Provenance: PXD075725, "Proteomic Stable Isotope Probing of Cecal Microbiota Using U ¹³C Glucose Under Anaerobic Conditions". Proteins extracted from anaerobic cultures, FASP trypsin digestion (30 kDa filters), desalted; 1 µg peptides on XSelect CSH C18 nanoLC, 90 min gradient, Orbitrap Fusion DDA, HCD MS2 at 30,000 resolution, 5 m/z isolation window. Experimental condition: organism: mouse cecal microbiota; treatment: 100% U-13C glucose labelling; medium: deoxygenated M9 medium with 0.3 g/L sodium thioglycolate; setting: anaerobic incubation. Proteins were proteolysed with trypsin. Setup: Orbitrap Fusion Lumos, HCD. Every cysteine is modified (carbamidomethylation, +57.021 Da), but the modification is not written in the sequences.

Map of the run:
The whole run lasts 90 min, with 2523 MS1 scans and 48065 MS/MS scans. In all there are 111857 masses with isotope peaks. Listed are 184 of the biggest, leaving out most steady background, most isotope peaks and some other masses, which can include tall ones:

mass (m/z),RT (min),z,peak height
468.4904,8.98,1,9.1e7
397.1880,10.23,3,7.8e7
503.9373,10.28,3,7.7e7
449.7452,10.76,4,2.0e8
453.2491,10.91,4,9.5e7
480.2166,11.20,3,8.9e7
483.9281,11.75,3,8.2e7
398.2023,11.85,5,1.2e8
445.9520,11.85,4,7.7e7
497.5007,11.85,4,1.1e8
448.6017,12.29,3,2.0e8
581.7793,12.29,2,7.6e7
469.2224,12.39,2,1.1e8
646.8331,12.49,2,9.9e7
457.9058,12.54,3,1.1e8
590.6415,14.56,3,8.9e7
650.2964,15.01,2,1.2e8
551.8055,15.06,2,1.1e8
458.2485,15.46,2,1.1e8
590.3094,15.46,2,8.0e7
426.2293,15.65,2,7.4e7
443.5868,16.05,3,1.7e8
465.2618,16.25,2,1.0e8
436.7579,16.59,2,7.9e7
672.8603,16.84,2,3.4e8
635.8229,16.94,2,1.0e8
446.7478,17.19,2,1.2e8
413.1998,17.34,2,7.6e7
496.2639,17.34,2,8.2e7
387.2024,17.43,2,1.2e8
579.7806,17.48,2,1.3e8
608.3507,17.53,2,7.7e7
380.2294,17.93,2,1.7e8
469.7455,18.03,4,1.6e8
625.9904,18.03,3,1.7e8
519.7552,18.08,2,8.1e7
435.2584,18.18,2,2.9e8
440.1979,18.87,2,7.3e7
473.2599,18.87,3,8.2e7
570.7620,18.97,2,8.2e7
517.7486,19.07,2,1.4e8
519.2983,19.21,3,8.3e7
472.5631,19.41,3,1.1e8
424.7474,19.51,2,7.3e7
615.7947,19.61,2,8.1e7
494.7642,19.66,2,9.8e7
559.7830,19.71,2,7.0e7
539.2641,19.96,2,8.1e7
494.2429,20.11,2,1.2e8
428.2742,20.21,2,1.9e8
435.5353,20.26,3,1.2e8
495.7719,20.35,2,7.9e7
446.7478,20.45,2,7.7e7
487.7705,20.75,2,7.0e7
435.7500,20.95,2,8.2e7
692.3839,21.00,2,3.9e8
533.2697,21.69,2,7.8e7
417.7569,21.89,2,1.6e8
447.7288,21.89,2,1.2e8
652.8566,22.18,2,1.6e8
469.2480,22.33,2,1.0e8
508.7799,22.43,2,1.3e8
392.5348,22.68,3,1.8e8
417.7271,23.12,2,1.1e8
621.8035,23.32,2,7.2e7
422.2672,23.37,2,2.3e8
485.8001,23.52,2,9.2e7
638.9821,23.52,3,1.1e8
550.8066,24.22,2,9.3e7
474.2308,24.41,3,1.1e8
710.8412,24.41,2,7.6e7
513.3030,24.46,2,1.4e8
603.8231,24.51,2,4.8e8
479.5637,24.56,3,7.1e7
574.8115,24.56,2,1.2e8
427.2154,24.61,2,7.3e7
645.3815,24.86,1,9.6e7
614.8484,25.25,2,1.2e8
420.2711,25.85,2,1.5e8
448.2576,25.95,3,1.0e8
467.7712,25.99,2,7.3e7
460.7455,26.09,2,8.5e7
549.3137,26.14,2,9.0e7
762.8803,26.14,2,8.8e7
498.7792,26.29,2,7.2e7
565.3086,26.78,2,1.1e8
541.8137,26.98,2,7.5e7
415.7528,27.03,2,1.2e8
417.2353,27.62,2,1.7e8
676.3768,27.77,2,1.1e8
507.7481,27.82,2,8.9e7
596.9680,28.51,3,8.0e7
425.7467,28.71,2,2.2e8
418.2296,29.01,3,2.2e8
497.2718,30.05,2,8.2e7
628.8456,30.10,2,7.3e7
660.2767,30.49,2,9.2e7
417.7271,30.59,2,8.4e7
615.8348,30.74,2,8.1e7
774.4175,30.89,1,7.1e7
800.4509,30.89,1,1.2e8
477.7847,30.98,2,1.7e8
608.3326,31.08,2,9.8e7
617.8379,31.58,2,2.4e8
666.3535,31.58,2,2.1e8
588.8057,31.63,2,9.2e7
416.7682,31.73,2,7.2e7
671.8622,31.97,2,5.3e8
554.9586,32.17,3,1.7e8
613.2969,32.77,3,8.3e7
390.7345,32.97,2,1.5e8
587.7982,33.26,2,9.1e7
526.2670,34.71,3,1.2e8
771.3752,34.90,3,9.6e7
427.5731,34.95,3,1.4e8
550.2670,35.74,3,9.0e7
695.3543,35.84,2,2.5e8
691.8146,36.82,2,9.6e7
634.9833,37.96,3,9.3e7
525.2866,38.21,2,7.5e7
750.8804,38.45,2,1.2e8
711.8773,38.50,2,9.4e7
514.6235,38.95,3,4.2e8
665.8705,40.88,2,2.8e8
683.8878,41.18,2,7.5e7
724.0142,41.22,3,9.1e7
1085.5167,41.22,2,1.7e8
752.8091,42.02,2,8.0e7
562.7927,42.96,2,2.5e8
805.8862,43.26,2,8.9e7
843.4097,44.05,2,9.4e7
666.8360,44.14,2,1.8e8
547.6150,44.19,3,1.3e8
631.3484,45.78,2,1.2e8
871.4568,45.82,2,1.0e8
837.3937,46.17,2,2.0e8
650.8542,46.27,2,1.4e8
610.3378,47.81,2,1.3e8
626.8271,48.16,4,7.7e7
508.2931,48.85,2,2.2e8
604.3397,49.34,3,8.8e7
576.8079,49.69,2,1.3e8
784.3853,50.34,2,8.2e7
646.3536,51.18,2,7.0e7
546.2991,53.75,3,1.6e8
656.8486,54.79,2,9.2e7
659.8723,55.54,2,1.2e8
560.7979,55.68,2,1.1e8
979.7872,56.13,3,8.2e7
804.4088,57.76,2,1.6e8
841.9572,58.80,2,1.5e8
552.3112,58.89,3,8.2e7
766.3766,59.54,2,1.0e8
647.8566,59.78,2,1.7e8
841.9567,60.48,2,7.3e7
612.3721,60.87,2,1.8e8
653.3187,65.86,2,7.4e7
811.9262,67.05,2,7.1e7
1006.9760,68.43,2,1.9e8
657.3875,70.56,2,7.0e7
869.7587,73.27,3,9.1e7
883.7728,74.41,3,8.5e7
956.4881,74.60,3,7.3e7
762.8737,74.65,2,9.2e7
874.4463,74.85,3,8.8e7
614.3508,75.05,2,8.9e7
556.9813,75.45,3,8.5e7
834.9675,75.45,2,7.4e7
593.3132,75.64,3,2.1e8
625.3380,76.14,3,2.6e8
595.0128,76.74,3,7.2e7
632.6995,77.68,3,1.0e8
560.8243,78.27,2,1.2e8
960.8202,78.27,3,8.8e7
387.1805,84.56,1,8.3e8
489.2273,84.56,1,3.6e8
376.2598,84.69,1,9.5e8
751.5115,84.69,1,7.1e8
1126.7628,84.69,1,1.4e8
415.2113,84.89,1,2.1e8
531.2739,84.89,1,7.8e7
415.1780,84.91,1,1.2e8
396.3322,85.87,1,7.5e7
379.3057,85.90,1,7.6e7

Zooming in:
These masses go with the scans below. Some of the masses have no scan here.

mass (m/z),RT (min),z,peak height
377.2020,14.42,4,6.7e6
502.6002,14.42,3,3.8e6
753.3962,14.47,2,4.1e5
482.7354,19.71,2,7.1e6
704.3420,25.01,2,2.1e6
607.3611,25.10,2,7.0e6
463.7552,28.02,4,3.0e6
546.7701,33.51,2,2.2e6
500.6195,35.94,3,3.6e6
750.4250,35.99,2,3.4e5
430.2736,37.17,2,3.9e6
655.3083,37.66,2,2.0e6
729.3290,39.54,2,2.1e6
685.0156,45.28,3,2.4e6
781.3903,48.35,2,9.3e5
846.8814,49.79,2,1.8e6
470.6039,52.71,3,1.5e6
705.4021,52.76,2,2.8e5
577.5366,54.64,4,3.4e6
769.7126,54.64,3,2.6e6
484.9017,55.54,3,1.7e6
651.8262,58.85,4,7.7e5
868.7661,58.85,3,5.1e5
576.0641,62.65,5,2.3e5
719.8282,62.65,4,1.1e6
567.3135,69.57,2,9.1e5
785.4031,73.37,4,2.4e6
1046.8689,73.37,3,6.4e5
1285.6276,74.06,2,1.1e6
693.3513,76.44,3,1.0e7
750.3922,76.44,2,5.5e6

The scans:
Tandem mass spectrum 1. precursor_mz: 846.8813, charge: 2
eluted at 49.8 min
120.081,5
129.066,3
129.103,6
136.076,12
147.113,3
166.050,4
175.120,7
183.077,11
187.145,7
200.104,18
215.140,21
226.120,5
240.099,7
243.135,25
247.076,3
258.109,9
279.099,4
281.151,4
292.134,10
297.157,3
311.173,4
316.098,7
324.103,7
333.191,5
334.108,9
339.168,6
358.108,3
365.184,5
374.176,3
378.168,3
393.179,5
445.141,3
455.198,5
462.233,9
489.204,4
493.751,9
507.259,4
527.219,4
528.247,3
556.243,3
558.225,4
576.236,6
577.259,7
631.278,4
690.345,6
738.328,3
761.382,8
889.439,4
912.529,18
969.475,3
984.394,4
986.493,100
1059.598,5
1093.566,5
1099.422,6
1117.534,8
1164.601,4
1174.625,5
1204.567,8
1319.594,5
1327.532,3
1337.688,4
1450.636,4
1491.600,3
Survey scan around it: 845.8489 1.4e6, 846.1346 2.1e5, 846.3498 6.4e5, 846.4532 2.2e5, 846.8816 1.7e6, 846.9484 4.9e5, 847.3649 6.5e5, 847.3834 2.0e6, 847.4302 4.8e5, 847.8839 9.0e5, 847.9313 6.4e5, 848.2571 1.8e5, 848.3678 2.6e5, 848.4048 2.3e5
Identified fragments: y1 175.120, internal QA 200.104, a2 215.140, internal PQ 226.120, b2 243.135, internal MD 247.076, internal PQA 297.157, internal MDS-18 316.098, y3 333.191, internal MDS 334.108, b3 374.176, y4 462.233, b4 489.204, y9^2+ 493.751, b5-18 558.225, b5 576.236, y5 577.259, y6 690.345, y7 761.382, y8 889.439, y9-17 969.475, y9 986.493, y10 1117.534, y11 1204.567, y12 1319.594, y13 1450.636
Matches:
* LEMDSMPQALDEASR (confidence 0.99)
Apparently also in the isolation window: EQVYDFPAQQVITR/2 at m/z 847.43, with b2 258.109, y8 912.529, y9 1059.598, y10 1174.625, y11 1337.688

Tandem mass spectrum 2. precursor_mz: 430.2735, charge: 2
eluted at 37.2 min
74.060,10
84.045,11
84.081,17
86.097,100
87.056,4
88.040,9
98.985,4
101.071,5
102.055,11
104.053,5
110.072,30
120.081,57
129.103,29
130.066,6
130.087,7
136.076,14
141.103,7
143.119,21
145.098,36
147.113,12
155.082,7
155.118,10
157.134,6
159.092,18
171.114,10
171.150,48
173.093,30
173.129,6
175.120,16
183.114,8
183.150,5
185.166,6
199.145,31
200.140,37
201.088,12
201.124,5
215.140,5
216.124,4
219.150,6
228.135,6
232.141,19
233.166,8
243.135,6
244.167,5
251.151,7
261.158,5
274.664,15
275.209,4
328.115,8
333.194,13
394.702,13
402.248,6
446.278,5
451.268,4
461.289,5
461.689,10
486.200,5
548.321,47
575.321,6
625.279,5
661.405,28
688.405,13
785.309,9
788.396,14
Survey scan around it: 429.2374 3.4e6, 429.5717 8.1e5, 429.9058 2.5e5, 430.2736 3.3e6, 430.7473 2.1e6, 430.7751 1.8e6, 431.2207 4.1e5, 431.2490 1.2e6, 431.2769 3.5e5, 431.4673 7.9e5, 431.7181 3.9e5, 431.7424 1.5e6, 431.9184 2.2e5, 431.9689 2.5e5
Identified fragments: -
Matches: no confident match

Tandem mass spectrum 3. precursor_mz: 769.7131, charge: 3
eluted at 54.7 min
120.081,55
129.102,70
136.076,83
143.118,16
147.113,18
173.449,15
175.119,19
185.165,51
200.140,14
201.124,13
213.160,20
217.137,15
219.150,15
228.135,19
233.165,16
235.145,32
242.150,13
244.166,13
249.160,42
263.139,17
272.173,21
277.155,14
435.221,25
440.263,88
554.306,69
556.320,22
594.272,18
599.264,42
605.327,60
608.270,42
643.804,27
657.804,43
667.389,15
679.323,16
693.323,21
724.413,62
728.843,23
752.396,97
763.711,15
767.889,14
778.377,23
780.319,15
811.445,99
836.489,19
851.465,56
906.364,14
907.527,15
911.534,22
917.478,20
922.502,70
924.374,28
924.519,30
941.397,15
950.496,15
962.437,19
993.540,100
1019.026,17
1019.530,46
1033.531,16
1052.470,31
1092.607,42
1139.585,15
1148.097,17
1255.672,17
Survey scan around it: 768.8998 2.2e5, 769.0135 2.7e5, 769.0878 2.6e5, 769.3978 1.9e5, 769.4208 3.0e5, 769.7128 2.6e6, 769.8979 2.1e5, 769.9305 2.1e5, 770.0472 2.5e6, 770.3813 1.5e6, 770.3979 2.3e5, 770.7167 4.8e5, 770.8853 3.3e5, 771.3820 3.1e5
Identified fragments: F immonium 120.081, y1-18 129.102, Y immonium 136.076, y1 147.113, internal LS 201.124, internal YV-28 235.145, internal VAA 242.150, internal YV 263.139, y5 435.221, b10-18^2+ 599.264, y7 605.327, b10^2+ 608.270, b11^2+ 657.804, b12^2+ 693.323, b13^2+ 728.843, y8 752.396, parent-18^3+ 763.711, b14^2+ 778.377, b6 780.319, y9 851.465, b8-18 906.364, y10 922.502, b8 924.374, y11 993.540, b9 1052.470, y12 1092.607, y13 1255.672
Matches:
* EYTRDDGSKYVAAVFGLSGSGK (confidence 0.99)

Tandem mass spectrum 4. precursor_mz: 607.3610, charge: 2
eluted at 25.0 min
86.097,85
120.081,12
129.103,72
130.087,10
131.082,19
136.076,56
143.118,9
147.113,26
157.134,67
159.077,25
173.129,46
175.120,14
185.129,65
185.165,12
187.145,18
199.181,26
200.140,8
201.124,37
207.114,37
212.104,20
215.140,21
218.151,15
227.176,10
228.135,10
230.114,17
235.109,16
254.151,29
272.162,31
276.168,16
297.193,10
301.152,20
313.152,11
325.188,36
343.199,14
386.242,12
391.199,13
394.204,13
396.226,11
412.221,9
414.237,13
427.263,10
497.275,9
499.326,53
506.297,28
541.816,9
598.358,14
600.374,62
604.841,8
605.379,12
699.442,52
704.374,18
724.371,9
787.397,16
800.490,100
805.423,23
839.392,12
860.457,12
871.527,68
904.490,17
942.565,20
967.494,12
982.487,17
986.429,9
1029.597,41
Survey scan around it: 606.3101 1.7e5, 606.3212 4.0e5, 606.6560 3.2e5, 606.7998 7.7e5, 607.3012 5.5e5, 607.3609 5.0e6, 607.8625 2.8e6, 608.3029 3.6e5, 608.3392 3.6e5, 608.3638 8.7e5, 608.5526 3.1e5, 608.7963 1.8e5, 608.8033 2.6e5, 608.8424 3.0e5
Identified fragments: L/I immonium 86.097, y1-18 129.103, y1-17 130.087, internal AS-28 131.082, y1 147.113, a2 157.134, internal AS 159.077, b2 185.129, y2-18 200.140, y2-17 201.124, internal ASA-18 212.104, y2 218.151, internal ASA 230.114, b3-18 254.151, b3 272.162, internal ASAA 301.152, b4-18 325.188, b4 343.199, a5 386.242, b5-18 396.226, b5 414.237, y9-18^2+ 427.263, b6-18 497.275, y5 499.326, y11-18^2+ 506.297, y12-18^2+ 541.816, parent-18^2+ 598.358, y6 600.374, y7 699.442, y8 800.490, y9 871.527, y10 942.565, y11 1029.597
Matches:
* LASAATVTPALAK (confidence 0.99)

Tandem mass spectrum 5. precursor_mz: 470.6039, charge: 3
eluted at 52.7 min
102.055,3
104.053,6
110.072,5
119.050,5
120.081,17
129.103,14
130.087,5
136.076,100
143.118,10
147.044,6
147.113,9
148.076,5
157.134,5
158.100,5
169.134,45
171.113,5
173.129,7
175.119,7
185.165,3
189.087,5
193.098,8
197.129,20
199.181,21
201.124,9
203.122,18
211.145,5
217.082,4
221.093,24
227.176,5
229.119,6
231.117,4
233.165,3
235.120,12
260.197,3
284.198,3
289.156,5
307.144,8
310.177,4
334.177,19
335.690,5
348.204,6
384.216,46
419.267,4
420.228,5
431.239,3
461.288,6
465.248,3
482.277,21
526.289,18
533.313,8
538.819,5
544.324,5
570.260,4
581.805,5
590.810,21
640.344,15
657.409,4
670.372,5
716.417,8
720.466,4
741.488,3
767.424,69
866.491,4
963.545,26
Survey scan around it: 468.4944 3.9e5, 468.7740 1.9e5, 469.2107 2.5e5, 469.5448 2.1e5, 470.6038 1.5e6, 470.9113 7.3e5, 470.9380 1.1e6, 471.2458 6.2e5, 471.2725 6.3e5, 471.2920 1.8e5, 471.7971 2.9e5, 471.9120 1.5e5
Identified fragments: H immonium 110.072, y1-18 129.103, y1-17 130.087, Y immonium 136.076, internal GL-28 143.118, y1 147.113, internal PV-28 169.134, internal GL 171.113, a2 193.098, internal PV 197.129, internal LI-28 199.181, internal IP 211.145, b2 221.093, internal LI 227.176, internal PH 235.120, internal GLI 284.198, y2 307.144, b3 334.177, y5^2+ 335.690, internal PHI 348.204, y6^2+ 384.216, y3 420.228, internal PVPH 431.239, internal PHII 461.288, y8^2+ 482.277, y4 533.313, y9^2+ 538.819, internal PVPHI 544.324, internal PVPHII 657.409, y5 670.372, y6 767.424, y7 866.491, y8 963.545
Matches:
* YGLIPVPHIICK (confidence 0.99)

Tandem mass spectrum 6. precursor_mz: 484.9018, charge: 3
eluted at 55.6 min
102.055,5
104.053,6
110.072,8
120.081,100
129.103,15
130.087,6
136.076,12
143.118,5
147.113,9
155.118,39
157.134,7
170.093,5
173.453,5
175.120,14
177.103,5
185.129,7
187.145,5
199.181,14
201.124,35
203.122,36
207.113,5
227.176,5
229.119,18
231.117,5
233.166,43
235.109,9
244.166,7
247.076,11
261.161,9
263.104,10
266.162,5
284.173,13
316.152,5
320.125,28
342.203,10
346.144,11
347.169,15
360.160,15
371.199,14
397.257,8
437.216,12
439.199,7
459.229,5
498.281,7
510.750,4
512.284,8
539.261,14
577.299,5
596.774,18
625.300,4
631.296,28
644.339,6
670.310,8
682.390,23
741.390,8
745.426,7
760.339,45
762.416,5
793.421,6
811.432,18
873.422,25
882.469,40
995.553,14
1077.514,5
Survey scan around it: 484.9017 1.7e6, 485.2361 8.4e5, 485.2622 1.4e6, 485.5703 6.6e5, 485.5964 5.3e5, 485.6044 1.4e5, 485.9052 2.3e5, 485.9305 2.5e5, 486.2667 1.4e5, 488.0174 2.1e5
Identified fragments: E immonium 102.055, H immonium 110.072, F immonium 120.081, y1 175.120, a2 233.166, b2 261.161, y5^2+ 316.152, internal FDG 320.125, y3 347.169, y7^2+ 437.216, y8^2+ 510.750, y9^2+ 539.261, y10^2+ 596.774, y5 631.296, y11^2+ 670.310, y6 760.339, y7 873.422, y9 1077.514
Matches:
* IFDGFLEFHGDR (confidence 0.99)

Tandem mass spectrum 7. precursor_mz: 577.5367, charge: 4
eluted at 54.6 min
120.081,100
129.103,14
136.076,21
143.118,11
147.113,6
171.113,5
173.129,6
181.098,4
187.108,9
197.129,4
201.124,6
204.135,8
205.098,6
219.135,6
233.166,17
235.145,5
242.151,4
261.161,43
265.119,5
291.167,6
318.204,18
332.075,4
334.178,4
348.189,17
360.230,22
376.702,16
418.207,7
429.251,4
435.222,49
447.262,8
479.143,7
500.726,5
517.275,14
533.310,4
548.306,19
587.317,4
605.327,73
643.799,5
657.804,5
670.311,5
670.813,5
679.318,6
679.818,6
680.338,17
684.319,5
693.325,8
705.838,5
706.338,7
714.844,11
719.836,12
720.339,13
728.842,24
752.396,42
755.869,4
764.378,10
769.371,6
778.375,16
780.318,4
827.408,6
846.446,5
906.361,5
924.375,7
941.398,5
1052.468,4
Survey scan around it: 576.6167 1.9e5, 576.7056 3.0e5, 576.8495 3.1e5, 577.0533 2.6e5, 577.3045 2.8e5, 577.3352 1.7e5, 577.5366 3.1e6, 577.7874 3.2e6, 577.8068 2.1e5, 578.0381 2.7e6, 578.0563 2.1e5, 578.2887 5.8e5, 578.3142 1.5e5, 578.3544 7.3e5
Same neutral mass as scan 3, at another charge and at about the same time. Shared peaks include scan 3's b11^2+, b12^2+, b13^2+, b14^2+, y1, y5, y7 and y8.
Identified fragments: F immonium 120.081, y1-18 129.103, Y immonium 136.076, internal VA-28 143.118, y1 147.113, internal VA 171.113, internal LS-28 173.129, y2-17 187.108, internal LS 201.124, y2 204.135, internal FG 205.098, internal VAA 242.151, a2 265.119, y3 291.167, internal YVA 334.178, y4 348.189, y8^2+ 376.702, y5 435.222, y6 548.306, y7-18 587.317, y7 605.327, b11^2+ 657.804, b12-18^2+ 684.319, b12^2+ 693.325, b13-18^2+ 719.836, b13-18^2+ iso1 720.339, b13^2+ 728.842, y8 752.396, b14-18^2+ 769.371, b14^2+ 778.375, b6 780.318, b8-18 906.361, b8 924.375, b9 1052.468
Matches:
* EYTRDDGSKYVAAVFGLSGSGK (confidence 0.99)

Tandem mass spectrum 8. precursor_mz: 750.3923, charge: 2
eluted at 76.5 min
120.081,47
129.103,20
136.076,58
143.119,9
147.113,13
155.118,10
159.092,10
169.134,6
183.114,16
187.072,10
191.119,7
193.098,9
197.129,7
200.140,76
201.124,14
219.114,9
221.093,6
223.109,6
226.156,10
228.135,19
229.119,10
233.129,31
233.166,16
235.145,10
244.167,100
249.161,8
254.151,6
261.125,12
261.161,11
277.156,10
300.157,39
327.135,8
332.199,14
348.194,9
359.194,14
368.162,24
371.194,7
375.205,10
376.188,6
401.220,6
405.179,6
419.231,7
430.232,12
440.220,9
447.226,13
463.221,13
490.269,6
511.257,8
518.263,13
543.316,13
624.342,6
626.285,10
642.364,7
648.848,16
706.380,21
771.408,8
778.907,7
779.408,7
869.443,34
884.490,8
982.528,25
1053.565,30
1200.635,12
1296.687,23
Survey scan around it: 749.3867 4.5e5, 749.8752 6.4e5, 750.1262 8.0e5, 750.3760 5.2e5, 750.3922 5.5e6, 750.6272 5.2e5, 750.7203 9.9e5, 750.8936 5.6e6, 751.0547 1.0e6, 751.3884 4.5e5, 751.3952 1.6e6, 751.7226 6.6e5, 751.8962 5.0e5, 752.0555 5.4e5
Identified fragments: F immonium 120.081, y1-18 129.103, Y immonium 136.076, y1 147.113, b2 187.072, internal FA-28 191.119, internal DL-28 201.124, internal FA 219.114, y2-18 226.156, internal DL 229.119, internal LF-28 233.166, y2 244.167, internal LY-28 249.161, internal LF 261.161, internal LY 277.156, b3 300.157, internal YY 327.135, internal LFA 332.199, internal ALY 348.194, y3 359.194, internal DLF 376.188, a4 419.231, y4 430.232, internal LYY 440.220, b4 447.226, internal YLAD 463.221, a5 490.269, internal ALYY 511.257, b5 518.263, y5 543.316, y11-17^2+ 648.848, y6 706.380, y7 869.443, y8 982.528, y9 1053.565, y10 1200.635, y11-17 1296.687
Matches:
* ADLFALYYLADPK (confidence 0.99)

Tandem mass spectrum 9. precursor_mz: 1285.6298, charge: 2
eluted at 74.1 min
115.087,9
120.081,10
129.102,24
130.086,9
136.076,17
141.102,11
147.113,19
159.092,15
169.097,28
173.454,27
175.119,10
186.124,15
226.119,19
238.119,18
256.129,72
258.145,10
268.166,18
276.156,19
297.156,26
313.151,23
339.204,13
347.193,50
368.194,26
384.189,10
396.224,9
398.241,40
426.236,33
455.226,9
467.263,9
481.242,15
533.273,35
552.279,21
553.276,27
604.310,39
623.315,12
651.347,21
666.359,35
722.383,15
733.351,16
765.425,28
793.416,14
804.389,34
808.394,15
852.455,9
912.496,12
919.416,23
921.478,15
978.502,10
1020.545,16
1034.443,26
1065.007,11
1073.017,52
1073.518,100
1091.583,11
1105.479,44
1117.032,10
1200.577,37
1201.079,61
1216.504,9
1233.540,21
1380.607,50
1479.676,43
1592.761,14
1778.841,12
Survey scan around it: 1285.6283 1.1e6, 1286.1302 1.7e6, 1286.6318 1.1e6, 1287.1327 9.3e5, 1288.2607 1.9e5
Identified fragments: F immonium 120.081, y1-18 129.102, y1-17 130.086, internal PA-28 141.102, y1 147.113, W immonium 159.092, internal PA 169.097, internal PGA 226.119, internal PAS-18 238.119, internal PAS 256.129, y2-18 258.145, b3 268.166, y2 276.156, internal PGAA 297.156, internal ASPG 313.151, b4 339.204, y3 347.193, internal PGAAA 368.194, a5 398.241, b5 426.236, internal PASPGA 481.242, y4 533.273, y5 604.310, b8 651.347, b9 722.383, y6 733.351, a10 765.425, b10 793.416, y7 804.389, y8 919.416, b12 978.502, y9 1034.443, y21^2+ 1073.017, y21^2+ iso1 1073.518, b13 1091.583, y10 1105.479, y24^2+ 1200.577, y24^2+ iso1 1201.079, y11-17 1216.504, y11 1233.540, y12 1380.607, y13 1479.676, y14 1592.761
Matches:
* GLPASPGAAAGQIVFQADDAEAWAEK (confidence 0.99)

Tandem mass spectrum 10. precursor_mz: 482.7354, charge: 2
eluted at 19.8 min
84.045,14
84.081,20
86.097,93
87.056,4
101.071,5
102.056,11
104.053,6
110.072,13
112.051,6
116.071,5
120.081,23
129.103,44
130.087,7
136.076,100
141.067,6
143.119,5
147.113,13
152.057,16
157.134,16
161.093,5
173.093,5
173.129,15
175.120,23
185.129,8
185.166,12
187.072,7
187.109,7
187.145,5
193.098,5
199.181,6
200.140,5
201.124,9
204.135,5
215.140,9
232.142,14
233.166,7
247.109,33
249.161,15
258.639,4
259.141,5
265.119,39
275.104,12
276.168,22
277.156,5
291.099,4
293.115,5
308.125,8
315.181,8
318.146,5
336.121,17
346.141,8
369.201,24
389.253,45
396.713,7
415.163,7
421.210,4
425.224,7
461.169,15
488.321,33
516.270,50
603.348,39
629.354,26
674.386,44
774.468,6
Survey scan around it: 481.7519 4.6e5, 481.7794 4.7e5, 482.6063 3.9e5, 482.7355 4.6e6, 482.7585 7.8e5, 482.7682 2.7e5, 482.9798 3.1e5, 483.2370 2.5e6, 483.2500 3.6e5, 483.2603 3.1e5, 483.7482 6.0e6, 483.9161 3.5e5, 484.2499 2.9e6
Identified fragments: L/I immonium 86.097, H immonium 110.072, F immonium 120.081, Y immonium 136.076, y1 175.120, y2 232.142, y4^2+ 258.639, a3 308.125, y5^2+ 315.181, b3 336.121, y3 369.201, y6^2+ 396.713, y7^2+ 425.224, y4 516.270, y5 629.354
Matches:
* N[Deamidated]GYLFHGR (confidence 0.99)

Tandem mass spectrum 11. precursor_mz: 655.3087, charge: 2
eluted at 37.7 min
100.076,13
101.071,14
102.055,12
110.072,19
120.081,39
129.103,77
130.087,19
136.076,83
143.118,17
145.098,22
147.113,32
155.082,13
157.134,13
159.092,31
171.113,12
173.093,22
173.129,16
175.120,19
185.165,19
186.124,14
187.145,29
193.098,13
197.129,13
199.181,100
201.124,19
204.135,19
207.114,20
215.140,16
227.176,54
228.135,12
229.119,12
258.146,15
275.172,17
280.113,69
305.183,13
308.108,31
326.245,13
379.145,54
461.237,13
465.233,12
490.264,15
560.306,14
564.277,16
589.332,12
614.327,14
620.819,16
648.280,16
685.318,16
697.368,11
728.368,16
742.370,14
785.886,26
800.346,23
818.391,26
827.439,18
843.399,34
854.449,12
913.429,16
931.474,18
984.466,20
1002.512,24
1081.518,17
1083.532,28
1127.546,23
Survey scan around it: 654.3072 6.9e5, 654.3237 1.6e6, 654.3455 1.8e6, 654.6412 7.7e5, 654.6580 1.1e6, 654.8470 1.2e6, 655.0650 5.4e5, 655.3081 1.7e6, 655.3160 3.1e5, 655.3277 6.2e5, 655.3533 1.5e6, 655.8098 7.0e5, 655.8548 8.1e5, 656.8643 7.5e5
Identified fragments: Q immonium 101.071, E immonium 102.055, F immonium 120.081, y1-18 129.103, y1-17 130.087, y1 147.113, y2-17 258.146, y2 275.172, a2 280.113, b2 308.108, b3 379.145, y4 461.237, y5 560.306, y7 818.391, y8 931.474, y9 1002.512
Matches:
* CFAIEEVADQK (confidence 0.99)

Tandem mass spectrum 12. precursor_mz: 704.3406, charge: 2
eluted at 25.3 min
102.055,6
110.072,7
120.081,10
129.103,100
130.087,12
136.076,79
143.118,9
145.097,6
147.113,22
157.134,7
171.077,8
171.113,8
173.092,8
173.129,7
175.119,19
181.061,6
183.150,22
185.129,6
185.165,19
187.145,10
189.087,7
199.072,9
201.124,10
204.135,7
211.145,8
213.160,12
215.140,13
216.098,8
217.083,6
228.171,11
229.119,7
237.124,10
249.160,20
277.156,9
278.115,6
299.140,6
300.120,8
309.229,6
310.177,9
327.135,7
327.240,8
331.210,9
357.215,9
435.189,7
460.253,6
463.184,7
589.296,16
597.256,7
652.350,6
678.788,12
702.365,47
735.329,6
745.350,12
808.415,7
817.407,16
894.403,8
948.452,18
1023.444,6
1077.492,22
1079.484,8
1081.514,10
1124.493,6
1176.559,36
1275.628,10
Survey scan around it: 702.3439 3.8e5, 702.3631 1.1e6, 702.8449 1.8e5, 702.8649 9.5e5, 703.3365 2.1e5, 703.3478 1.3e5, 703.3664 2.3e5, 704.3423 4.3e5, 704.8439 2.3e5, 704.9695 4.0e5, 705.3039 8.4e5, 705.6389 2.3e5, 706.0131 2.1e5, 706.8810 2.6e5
Identified fragments: E immonium 102.055, y1-18 129.103, y1-17 130.087, a2 143.118, y1 147.113, b2 171.113, y2 204.135, y8 894.403, y9 1023.444, y10 1124.493
Matches:
* IGLTENSSECLGK (confidence 0.90)

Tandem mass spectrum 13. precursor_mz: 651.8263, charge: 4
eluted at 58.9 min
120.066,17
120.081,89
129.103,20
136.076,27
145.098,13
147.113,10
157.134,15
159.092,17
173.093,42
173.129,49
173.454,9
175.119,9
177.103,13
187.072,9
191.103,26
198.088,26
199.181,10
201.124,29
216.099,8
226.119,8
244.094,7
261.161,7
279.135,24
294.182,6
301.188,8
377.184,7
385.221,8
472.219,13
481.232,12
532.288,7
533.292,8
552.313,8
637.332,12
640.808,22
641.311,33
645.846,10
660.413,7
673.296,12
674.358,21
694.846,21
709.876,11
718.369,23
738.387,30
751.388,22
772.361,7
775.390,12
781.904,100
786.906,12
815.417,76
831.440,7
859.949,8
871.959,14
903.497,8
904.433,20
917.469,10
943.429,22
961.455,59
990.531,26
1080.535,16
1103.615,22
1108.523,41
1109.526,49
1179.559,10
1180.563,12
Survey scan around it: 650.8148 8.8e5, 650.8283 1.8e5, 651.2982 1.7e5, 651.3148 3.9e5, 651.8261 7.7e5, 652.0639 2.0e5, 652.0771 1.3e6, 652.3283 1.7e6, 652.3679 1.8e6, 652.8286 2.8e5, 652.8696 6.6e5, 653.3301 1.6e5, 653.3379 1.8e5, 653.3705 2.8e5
Identified fragments: F immonium 120.081, y1-18 129.103, a2 145.098, y1 147.113, W immonium 159.092, b2 173.093, internal SGA-18 198.088, internal SGA 216.099, internal AGP 226.119, y2 294.182, y11-17^2+ 637.332, y11^2+ 645.846, b6 673.296, y12^2+ 674.358, y13^2+ 709.876, y14^2+ 738.387, b7 772.361, y15^2+ 781.904, y16^2+ 831.440, y17^2+ 859.949, b9 943.429
Matches:
* TAWENAVNGVSGAGPITHFDASKFK (confidence 0.99)

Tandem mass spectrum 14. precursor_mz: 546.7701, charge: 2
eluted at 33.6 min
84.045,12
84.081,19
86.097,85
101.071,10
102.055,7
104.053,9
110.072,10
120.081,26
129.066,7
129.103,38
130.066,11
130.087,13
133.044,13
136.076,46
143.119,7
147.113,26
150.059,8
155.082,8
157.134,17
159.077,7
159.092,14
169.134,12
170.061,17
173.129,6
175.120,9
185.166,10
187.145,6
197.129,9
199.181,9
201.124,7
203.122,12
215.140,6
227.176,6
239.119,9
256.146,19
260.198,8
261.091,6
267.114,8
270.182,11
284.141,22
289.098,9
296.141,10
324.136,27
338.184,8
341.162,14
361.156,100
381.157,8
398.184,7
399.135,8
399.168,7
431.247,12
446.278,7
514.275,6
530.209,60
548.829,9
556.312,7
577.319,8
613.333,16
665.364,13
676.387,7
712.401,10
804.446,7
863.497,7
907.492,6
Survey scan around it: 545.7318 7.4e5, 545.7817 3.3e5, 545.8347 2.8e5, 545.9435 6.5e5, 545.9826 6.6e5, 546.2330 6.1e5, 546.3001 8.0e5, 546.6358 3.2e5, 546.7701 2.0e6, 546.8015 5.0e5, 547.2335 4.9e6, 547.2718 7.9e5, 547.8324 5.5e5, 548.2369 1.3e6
Identified fragments: Q-17 immonium 84.045, K-17 immonium 84.081, L/I immonium 86.097, a2 101.071, M immonium 104.053, b2 129.066, y1-18 129.103, y1-17 130.087, C(cam) immonium 133.044, y1 147.113, W immonium 159.092, y2 260.198, b3 289.098, y3 446.278, y4 577.319, y5 676.387, y6 804.446
Matches:
* AGCQVMWIK (confidence 0.99)

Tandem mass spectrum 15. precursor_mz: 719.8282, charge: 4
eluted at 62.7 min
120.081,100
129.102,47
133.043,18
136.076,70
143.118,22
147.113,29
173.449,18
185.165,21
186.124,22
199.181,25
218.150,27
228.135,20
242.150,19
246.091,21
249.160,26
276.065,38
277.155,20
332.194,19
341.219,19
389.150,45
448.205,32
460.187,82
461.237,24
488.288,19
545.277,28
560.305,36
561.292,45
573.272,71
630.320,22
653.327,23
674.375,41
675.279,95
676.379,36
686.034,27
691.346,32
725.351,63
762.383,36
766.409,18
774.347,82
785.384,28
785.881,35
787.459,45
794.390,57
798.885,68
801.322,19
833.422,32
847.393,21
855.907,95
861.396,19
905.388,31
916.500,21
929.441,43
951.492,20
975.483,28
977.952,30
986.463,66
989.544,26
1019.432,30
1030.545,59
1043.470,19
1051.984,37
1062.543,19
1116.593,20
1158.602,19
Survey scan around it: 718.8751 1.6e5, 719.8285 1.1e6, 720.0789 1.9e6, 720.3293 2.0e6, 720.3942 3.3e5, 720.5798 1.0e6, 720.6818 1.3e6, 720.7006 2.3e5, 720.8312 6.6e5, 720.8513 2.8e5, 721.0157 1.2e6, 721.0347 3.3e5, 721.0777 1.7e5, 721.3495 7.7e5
Identified fragments: F immonium 120.081, y1-18 129.102, y1 147.113, internal GK 186.124, y2 218.150, internal MN 246.091, y3 332.194, y4 461.237, y5 560.305, b6 675.279, y6 691.346, y14^2+ 725.351, y7 762.383, b7 774.347, y15^2+ 798.885, y8 833.422, y16-17^2+ 847.393, y16^2+ 855.907, b8 905.388, y17^2+ 929.441, y18-17^2+ 977.952, y18^2+ 986.463, b9 1019.432, y19-17^2+ 1043.470, y19^2+ 1051.984
Matches:
* DGKMNEVMNFNFGGHHDLAAMVENAK (confidence 0.99)

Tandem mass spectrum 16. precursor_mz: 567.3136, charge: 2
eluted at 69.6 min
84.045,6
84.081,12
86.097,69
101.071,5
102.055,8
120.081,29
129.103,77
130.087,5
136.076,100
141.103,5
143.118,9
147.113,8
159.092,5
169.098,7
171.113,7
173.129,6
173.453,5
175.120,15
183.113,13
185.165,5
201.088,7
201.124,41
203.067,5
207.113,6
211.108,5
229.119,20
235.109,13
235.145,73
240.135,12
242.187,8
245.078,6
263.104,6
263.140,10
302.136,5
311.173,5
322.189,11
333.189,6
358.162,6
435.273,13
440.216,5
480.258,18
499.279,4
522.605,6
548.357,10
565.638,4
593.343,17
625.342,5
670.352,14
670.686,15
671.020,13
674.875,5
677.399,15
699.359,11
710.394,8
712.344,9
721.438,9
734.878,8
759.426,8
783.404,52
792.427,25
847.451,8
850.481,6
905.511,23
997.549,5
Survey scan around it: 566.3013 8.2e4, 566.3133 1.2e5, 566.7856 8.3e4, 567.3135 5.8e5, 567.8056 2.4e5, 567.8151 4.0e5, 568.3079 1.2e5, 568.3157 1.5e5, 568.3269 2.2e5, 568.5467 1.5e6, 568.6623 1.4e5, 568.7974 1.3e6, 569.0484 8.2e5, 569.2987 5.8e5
Identified fragments: E-18 immonium 84.045, L/I immonium 86.097, a1 102.055, F immonium 120.081, y1 175.120, a2 201.124, b2-18 211.108, b2 229.119, y2 322.189, internal LDE 358.162, y3 435.273, y4 548.357, y5 677.399, b6 699.359, y6 792.427, y7 905.511
Matches:
* EVLDELLFR (confidence 0.98)

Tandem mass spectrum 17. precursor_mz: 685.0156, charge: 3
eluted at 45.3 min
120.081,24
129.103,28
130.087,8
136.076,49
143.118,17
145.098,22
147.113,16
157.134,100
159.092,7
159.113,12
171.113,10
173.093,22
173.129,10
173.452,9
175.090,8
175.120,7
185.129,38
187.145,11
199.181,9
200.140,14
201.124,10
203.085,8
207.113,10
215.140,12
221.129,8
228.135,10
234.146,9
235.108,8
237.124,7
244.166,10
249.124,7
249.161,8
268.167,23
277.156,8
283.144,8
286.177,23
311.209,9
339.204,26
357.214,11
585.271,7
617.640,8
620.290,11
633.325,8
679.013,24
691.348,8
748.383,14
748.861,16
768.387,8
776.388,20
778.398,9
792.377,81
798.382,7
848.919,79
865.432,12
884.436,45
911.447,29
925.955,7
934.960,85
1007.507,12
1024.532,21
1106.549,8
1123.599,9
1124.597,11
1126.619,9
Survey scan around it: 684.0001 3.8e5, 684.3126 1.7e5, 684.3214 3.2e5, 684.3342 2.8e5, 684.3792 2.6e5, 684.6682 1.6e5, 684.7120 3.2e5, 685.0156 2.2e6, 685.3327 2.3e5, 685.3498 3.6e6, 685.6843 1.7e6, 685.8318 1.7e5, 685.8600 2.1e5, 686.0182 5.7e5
Identified fragments: y1-18 129.103, y1-17 130.087, Y immonium 136.076, y1 147.113, a2 157.134, y3-17^2+ 173.093, internal LS-28 173.129, b2 185.129, internal LT-28 187.145, internal LS 201.124, internal LT 215.140, y2 234.146, y4-18^2+ 237.124, internal IY-28 249.161, b3-18 268.167, internal IY 277.156, b3 286.177, b4-18 339.204, b4 357.214, y5 620.290, parent-18^3+ 679.013, y11^2+ 691.348, y6 748.383, y12^2+ 748.861, y13^2+ 792.377, y14^2+ 848.919, y15^2+ 884.436, y7 911.447, y16-18^2+ 925.955, y16^2+ 934.960, y8-17 1007.507, y8 1024.532, y9 1123.599, y9 iso1 1124.597
Matches:
* ALTALSDEEVIYKEEQSK (confidence 0.99)

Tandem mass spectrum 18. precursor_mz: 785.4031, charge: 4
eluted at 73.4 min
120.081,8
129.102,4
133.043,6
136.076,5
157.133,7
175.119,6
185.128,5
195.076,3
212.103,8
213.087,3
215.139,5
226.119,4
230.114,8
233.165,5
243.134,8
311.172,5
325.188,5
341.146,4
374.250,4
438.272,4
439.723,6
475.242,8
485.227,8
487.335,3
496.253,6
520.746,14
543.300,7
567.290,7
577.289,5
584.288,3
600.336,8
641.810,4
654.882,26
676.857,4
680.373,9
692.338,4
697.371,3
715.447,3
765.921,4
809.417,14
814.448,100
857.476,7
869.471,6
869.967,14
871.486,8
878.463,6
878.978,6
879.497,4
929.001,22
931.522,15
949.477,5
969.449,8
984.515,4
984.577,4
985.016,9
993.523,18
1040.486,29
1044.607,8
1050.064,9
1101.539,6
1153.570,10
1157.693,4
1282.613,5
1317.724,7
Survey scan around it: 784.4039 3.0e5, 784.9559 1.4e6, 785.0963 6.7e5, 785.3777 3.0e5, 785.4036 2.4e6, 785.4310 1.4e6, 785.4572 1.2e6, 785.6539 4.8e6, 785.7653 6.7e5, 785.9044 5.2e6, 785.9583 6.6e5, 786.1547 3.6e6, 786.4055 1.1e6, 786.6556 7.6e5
Identified fragments: C(cam) immonium 133.043, internal IA-28 157.133, y1 175.119, internal IA 185.128, internal PN 212.103, internal LE-28 215.139, internal QP 226.119, internal TQ 230.114, internal LE 243.134, internal PNV 311.172, y3 374.250, b9^2+ 485.227, y4 487.335, b5 496.253, b10^2+ 520.746, y14^3+ 543.300, b6 567.290, b11^2+ 577.289, internal PNVCL 584.288, b12^2+ 641.810, b7 680.373, b13^2+ 692.338, internal PNVCLI 697.371, y6 715.447, y13^2+ 765.921, b8 809.417, y14^2+ 814.448, y15-18^2+ 869.471, y15-17^2+ 869.967, y16^2+ 929.001, y8 931.522, b9 969.449, y17-18^2+ 984.515, y17-17^2+ 985.016, y17^2+ 993.523, b10 1040.486, y9 1044.607, y18^2+ 1050.064, b11 1153.570, y10 1157.693, b12 1282.613, y11 1317.724
Matches:
* SASHIALECALETQPNVCLISEEVLAKR (confidence 0.99)

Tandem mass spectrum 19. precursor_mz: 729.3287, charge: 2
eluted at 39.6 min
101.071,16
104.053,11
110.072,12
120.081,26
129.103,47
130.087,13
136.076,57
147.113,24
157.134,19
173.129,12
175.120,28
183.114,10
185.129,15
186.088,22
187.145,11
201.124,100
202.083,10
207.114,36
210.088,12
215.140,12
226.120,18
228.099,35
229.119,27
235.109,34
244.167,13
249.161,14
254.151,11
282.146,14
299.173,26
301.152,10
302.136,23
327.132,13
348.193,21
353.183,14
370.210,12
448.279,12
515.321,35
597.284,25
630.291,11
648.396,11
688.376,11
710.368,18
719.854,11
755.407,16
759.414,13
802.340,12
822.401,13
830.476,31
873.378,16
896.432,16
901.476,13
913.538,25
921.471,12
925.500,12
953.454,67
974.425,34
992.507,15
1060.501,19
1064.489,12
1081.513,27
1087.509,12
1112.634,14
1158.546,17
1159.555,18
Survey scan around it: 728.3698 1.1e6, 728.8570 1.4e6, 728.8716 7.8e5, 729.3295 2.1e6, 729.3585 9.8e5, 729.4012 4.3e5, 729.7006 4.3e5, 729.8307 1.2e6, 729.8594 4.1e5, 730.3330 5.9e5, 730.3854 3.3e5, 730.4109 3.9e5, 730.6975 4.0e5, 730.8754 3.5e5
Identified fragments: Q immonium 101.071, M immonium 104.053, F immonium 120.081, y1 175.120, b3-18 228.099, y5 597.284, y6 710.368, y8 896.432, y9 953.454, y10-17 1064.489, y10 1081.513
Matches:
* ASSMQGGELGFMSR (confidence 0.90)

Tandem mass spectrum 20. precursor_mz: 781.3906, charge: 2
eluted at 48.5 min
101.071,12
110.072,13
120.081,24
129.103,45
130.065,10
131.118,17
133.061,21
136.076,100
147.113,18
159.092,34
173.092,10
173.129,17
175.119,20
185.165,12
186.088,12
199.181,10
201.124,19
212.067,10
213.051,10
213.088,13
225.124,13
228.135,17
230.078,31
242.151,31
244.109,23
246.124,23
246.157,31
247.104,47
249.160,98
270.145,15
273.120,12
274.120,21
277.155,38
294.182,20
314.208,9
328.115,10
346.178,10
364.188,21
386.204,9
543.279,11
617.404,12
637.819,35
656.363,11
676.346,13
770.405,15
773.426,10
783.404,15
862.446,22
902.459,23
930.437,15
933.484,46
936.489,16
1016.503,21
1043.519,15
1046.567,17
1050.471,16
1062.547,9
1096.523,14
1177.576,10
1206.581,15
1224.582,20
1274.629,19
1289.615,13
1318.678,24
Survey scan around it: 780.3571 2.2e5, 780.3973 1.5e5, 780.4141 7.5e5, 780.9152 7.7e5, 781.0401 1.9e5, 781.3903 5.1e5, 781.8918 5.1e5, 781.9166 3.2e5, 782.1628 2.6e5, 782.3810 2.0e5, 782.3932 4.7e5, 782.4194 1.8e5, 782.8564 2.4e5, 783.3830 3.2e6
Identified fragments: F immonium 120.081, y1-18 129.103, y1 147.113, b3-18 270.145, y2-17 277.155, y2 294.182, y5 617.404, y11^2+ 637.819, y9 1062.547, y10 1177.576, y11 1274.629
Matches:
* SSLPDDSENPIIFK (confidence 0.90)

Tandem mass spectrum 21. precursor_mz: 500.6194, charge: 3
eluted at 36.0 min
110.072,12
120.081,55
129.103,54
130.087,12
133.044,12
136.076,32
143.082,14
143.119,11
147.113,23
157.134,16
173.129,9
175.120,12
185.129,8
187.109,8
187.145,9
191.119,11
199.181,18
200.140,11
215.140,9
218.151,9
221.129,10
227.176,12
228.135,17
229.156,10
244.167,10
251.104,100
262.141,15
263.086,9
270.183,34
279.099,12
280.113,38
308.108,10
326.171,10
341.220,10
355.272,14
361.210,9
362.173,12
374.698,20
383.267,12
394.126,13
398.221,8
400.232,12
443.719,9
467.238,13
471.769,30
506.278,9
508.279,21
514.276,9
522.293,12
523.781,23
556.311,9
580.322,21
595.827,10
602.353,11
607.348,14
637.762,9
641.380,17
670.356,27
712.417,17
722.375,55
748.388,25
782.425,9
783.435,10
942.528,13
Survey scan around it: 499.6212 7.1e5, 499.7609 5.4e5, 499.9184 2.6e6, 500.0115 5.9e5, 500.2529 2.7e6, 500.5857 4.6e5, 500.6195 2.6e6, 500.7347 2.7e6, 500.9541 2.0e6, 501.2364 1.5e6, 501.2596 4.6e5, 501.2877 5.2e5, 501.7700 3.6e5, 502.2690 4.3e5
Identified fragments: H immonium 110.072, y1 175.120, a3 200.140, b3 228.135, y6^2+ 326.171, b4 341.220, y7^2+ 374.698, y4 400.232, y9^2+ 467.238, y5 514.276, y10^2+ 523.781, y11^2+ 580.322, y7 748.388
Matches:
* GGILLLANPHNPAGR (confidence 0.99)
Apparently also in the isolation window: DYDVFVDK/2 at m/z 500.73, with y1 147.113, y2 262.141, b2 279.099, y3 361.210, b3 394.126, y4 508.279, y5 607.348, y6 722.375

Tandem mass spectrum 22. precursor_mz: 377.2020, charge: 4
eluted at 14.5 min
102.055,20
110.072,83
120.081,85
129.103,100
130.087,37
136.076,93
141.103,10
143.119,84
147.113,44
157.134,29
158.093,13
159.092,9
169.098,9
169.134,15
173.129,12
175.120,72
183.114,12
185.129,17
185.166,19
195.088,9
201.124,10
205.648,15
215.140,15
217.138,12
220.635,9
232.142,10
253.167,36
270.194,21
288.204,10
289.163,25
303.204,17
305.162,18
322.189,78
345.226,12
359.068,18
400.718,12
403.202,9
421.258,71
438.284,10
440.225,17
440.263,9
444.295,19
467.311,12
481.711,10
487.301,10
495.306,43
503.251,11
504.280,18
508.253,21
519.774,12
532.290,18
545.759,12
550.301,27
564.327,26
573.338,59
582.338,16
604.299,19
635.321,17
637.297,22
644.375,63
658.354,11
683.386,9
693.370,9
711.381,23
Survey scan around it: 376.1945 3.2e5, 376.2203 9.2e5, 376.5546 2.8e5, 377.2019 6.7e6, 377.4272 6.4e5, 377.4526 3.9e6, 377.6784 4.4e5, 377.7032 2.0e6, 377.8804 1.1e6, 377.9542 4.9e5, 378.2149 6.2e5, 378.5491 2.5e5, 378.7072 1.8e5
Identified fragments: E immonium 102.055, H immonium 110.072, F immonium 120.081, y1-18 129.103, y1-17 130.087, Y immonium 136.076, b3-18^2+ 141.103, a2 143.119, y1 147.113, y4^2+ 220.635, y3 303.204, y10^3+ 403.202, y4 440.263, y10^2+ 604.299
Matches:
* GLKDRFEGYHGVK (confidence 0.90)

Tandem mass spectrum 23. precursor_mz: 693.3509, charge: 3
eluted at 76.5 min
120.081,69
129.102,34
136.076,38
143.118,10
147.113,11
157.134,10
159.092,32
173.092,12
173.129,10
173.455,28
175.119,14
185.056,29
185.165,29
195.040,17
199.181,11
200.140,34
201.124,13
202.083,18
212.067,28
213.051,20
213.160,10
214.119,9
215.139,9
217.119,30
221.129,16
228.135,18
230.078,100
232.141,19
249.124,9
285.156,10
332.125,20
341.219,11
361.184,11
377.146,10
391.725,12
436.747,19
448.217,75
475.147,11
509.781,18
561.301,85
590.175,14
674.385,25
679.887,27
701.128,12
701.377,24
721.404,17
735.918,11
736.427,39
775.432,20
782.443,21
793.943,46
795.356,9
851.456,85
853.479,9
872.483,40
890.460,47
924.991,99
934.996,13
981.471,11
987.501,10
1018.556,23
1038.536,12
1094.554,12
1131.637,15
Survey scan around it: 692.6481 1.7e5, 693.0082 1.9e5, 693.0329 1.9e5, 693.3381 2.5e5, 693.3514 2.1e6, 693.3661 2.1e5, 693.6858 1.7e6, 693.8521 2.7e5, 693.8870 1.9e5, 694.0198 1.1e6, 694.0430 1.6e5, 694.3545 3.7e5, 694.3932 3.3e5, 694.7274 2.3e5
Identified fragments: F immonium 120.081, internal LS-28 173.129, y1 175.119, internal LN-28 200.140, internal LS 201.124, a2 202.083, b2-18 212.067, b2-17 213.051, internal TL 215.139, internal LN 228.135, b2 230.078, y2 232.141, internal LNL 341.219, y3 361.184, b3 377.146, y4 448.217, b4-17 475.147, y9^2+ 509.781, y5 561.301, b5-17 590.175, y6 674.385, y12^2+ 679.887, y13^2+ 736.427, y7 775.432, y14^2+ 793.943, y15^2+ 851.456, y8 890.460, y16^2+ 924.991, y9 1018.556, y10 1131.637
Matches:
* DNFDDLNLLKDTLLSEGR (confidence 0.99)

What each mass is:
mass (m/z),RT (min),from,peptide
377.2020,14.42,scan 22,GLKDRFEGYHGVK
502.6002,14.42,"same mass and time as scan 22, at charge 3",GLKDRFEGYHGVK
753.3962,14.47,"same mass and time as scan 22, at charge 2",GLKDRFEGYHGVK
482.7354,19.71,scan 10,N[Deamidated]GYLFHGR
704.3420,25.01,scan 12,IGLTENSSECLGK
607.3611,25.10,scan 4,LASAATVTPALAK
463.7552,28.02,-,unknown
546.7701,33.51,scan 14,AGCQVMWIK
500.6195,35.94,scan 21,GGILLLANPHNPAGR
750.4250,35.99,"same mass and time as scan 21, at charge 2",GGILLLANPHNPAGR
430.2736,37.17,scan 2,unknown
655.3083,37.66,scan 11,CFAIEEVADQK
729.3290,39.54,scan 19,ASSMQGGELGFMSR
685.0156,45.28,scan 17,ALTALSDEEVIYKEEQSK
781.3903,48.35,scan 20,SSLPDDSENPIIFK
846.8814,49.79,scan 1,LEMDSMPQALDEASR
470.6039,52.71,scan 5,YGLIPVPHIICK
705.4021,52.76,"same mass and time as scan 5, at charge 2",YGLIPVPHIICK
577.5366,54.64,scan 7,EYTRDDGSKYVAAVFGLSGSGK
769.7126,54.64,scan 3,EYTRDDGSKYVAAVFGLSGSGK
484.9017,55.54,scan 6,IFDGFLEFHGDR
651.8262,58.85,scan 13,TAWENAVNGVSGAGPITHFDASKFK
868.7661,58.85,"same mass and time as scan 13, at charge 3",TAWENAVNGVSGAGPITHFDASKFK
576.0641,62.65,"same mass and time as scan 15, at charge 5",DGKMNEVMNFNFGGHHDLAAMVENAK
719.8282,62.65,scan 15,DGKMNEVMNFNFGGHHDLAAMVENAK
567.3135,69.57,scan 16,EVLDELLFR
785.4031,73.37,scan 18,SASHIALECALETQPNVCLISEEVLAKR
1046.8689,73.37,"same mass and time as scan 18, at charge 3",SASHIALECALETQPNVCLISEEVLAKR
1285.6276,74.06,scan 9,GLPASPGAAAGQIVFQADDAEAWAEK
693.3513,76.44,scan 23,DNFDDLNLLKDTLLSEGR
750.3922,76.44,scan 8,ADLFALYYLADPK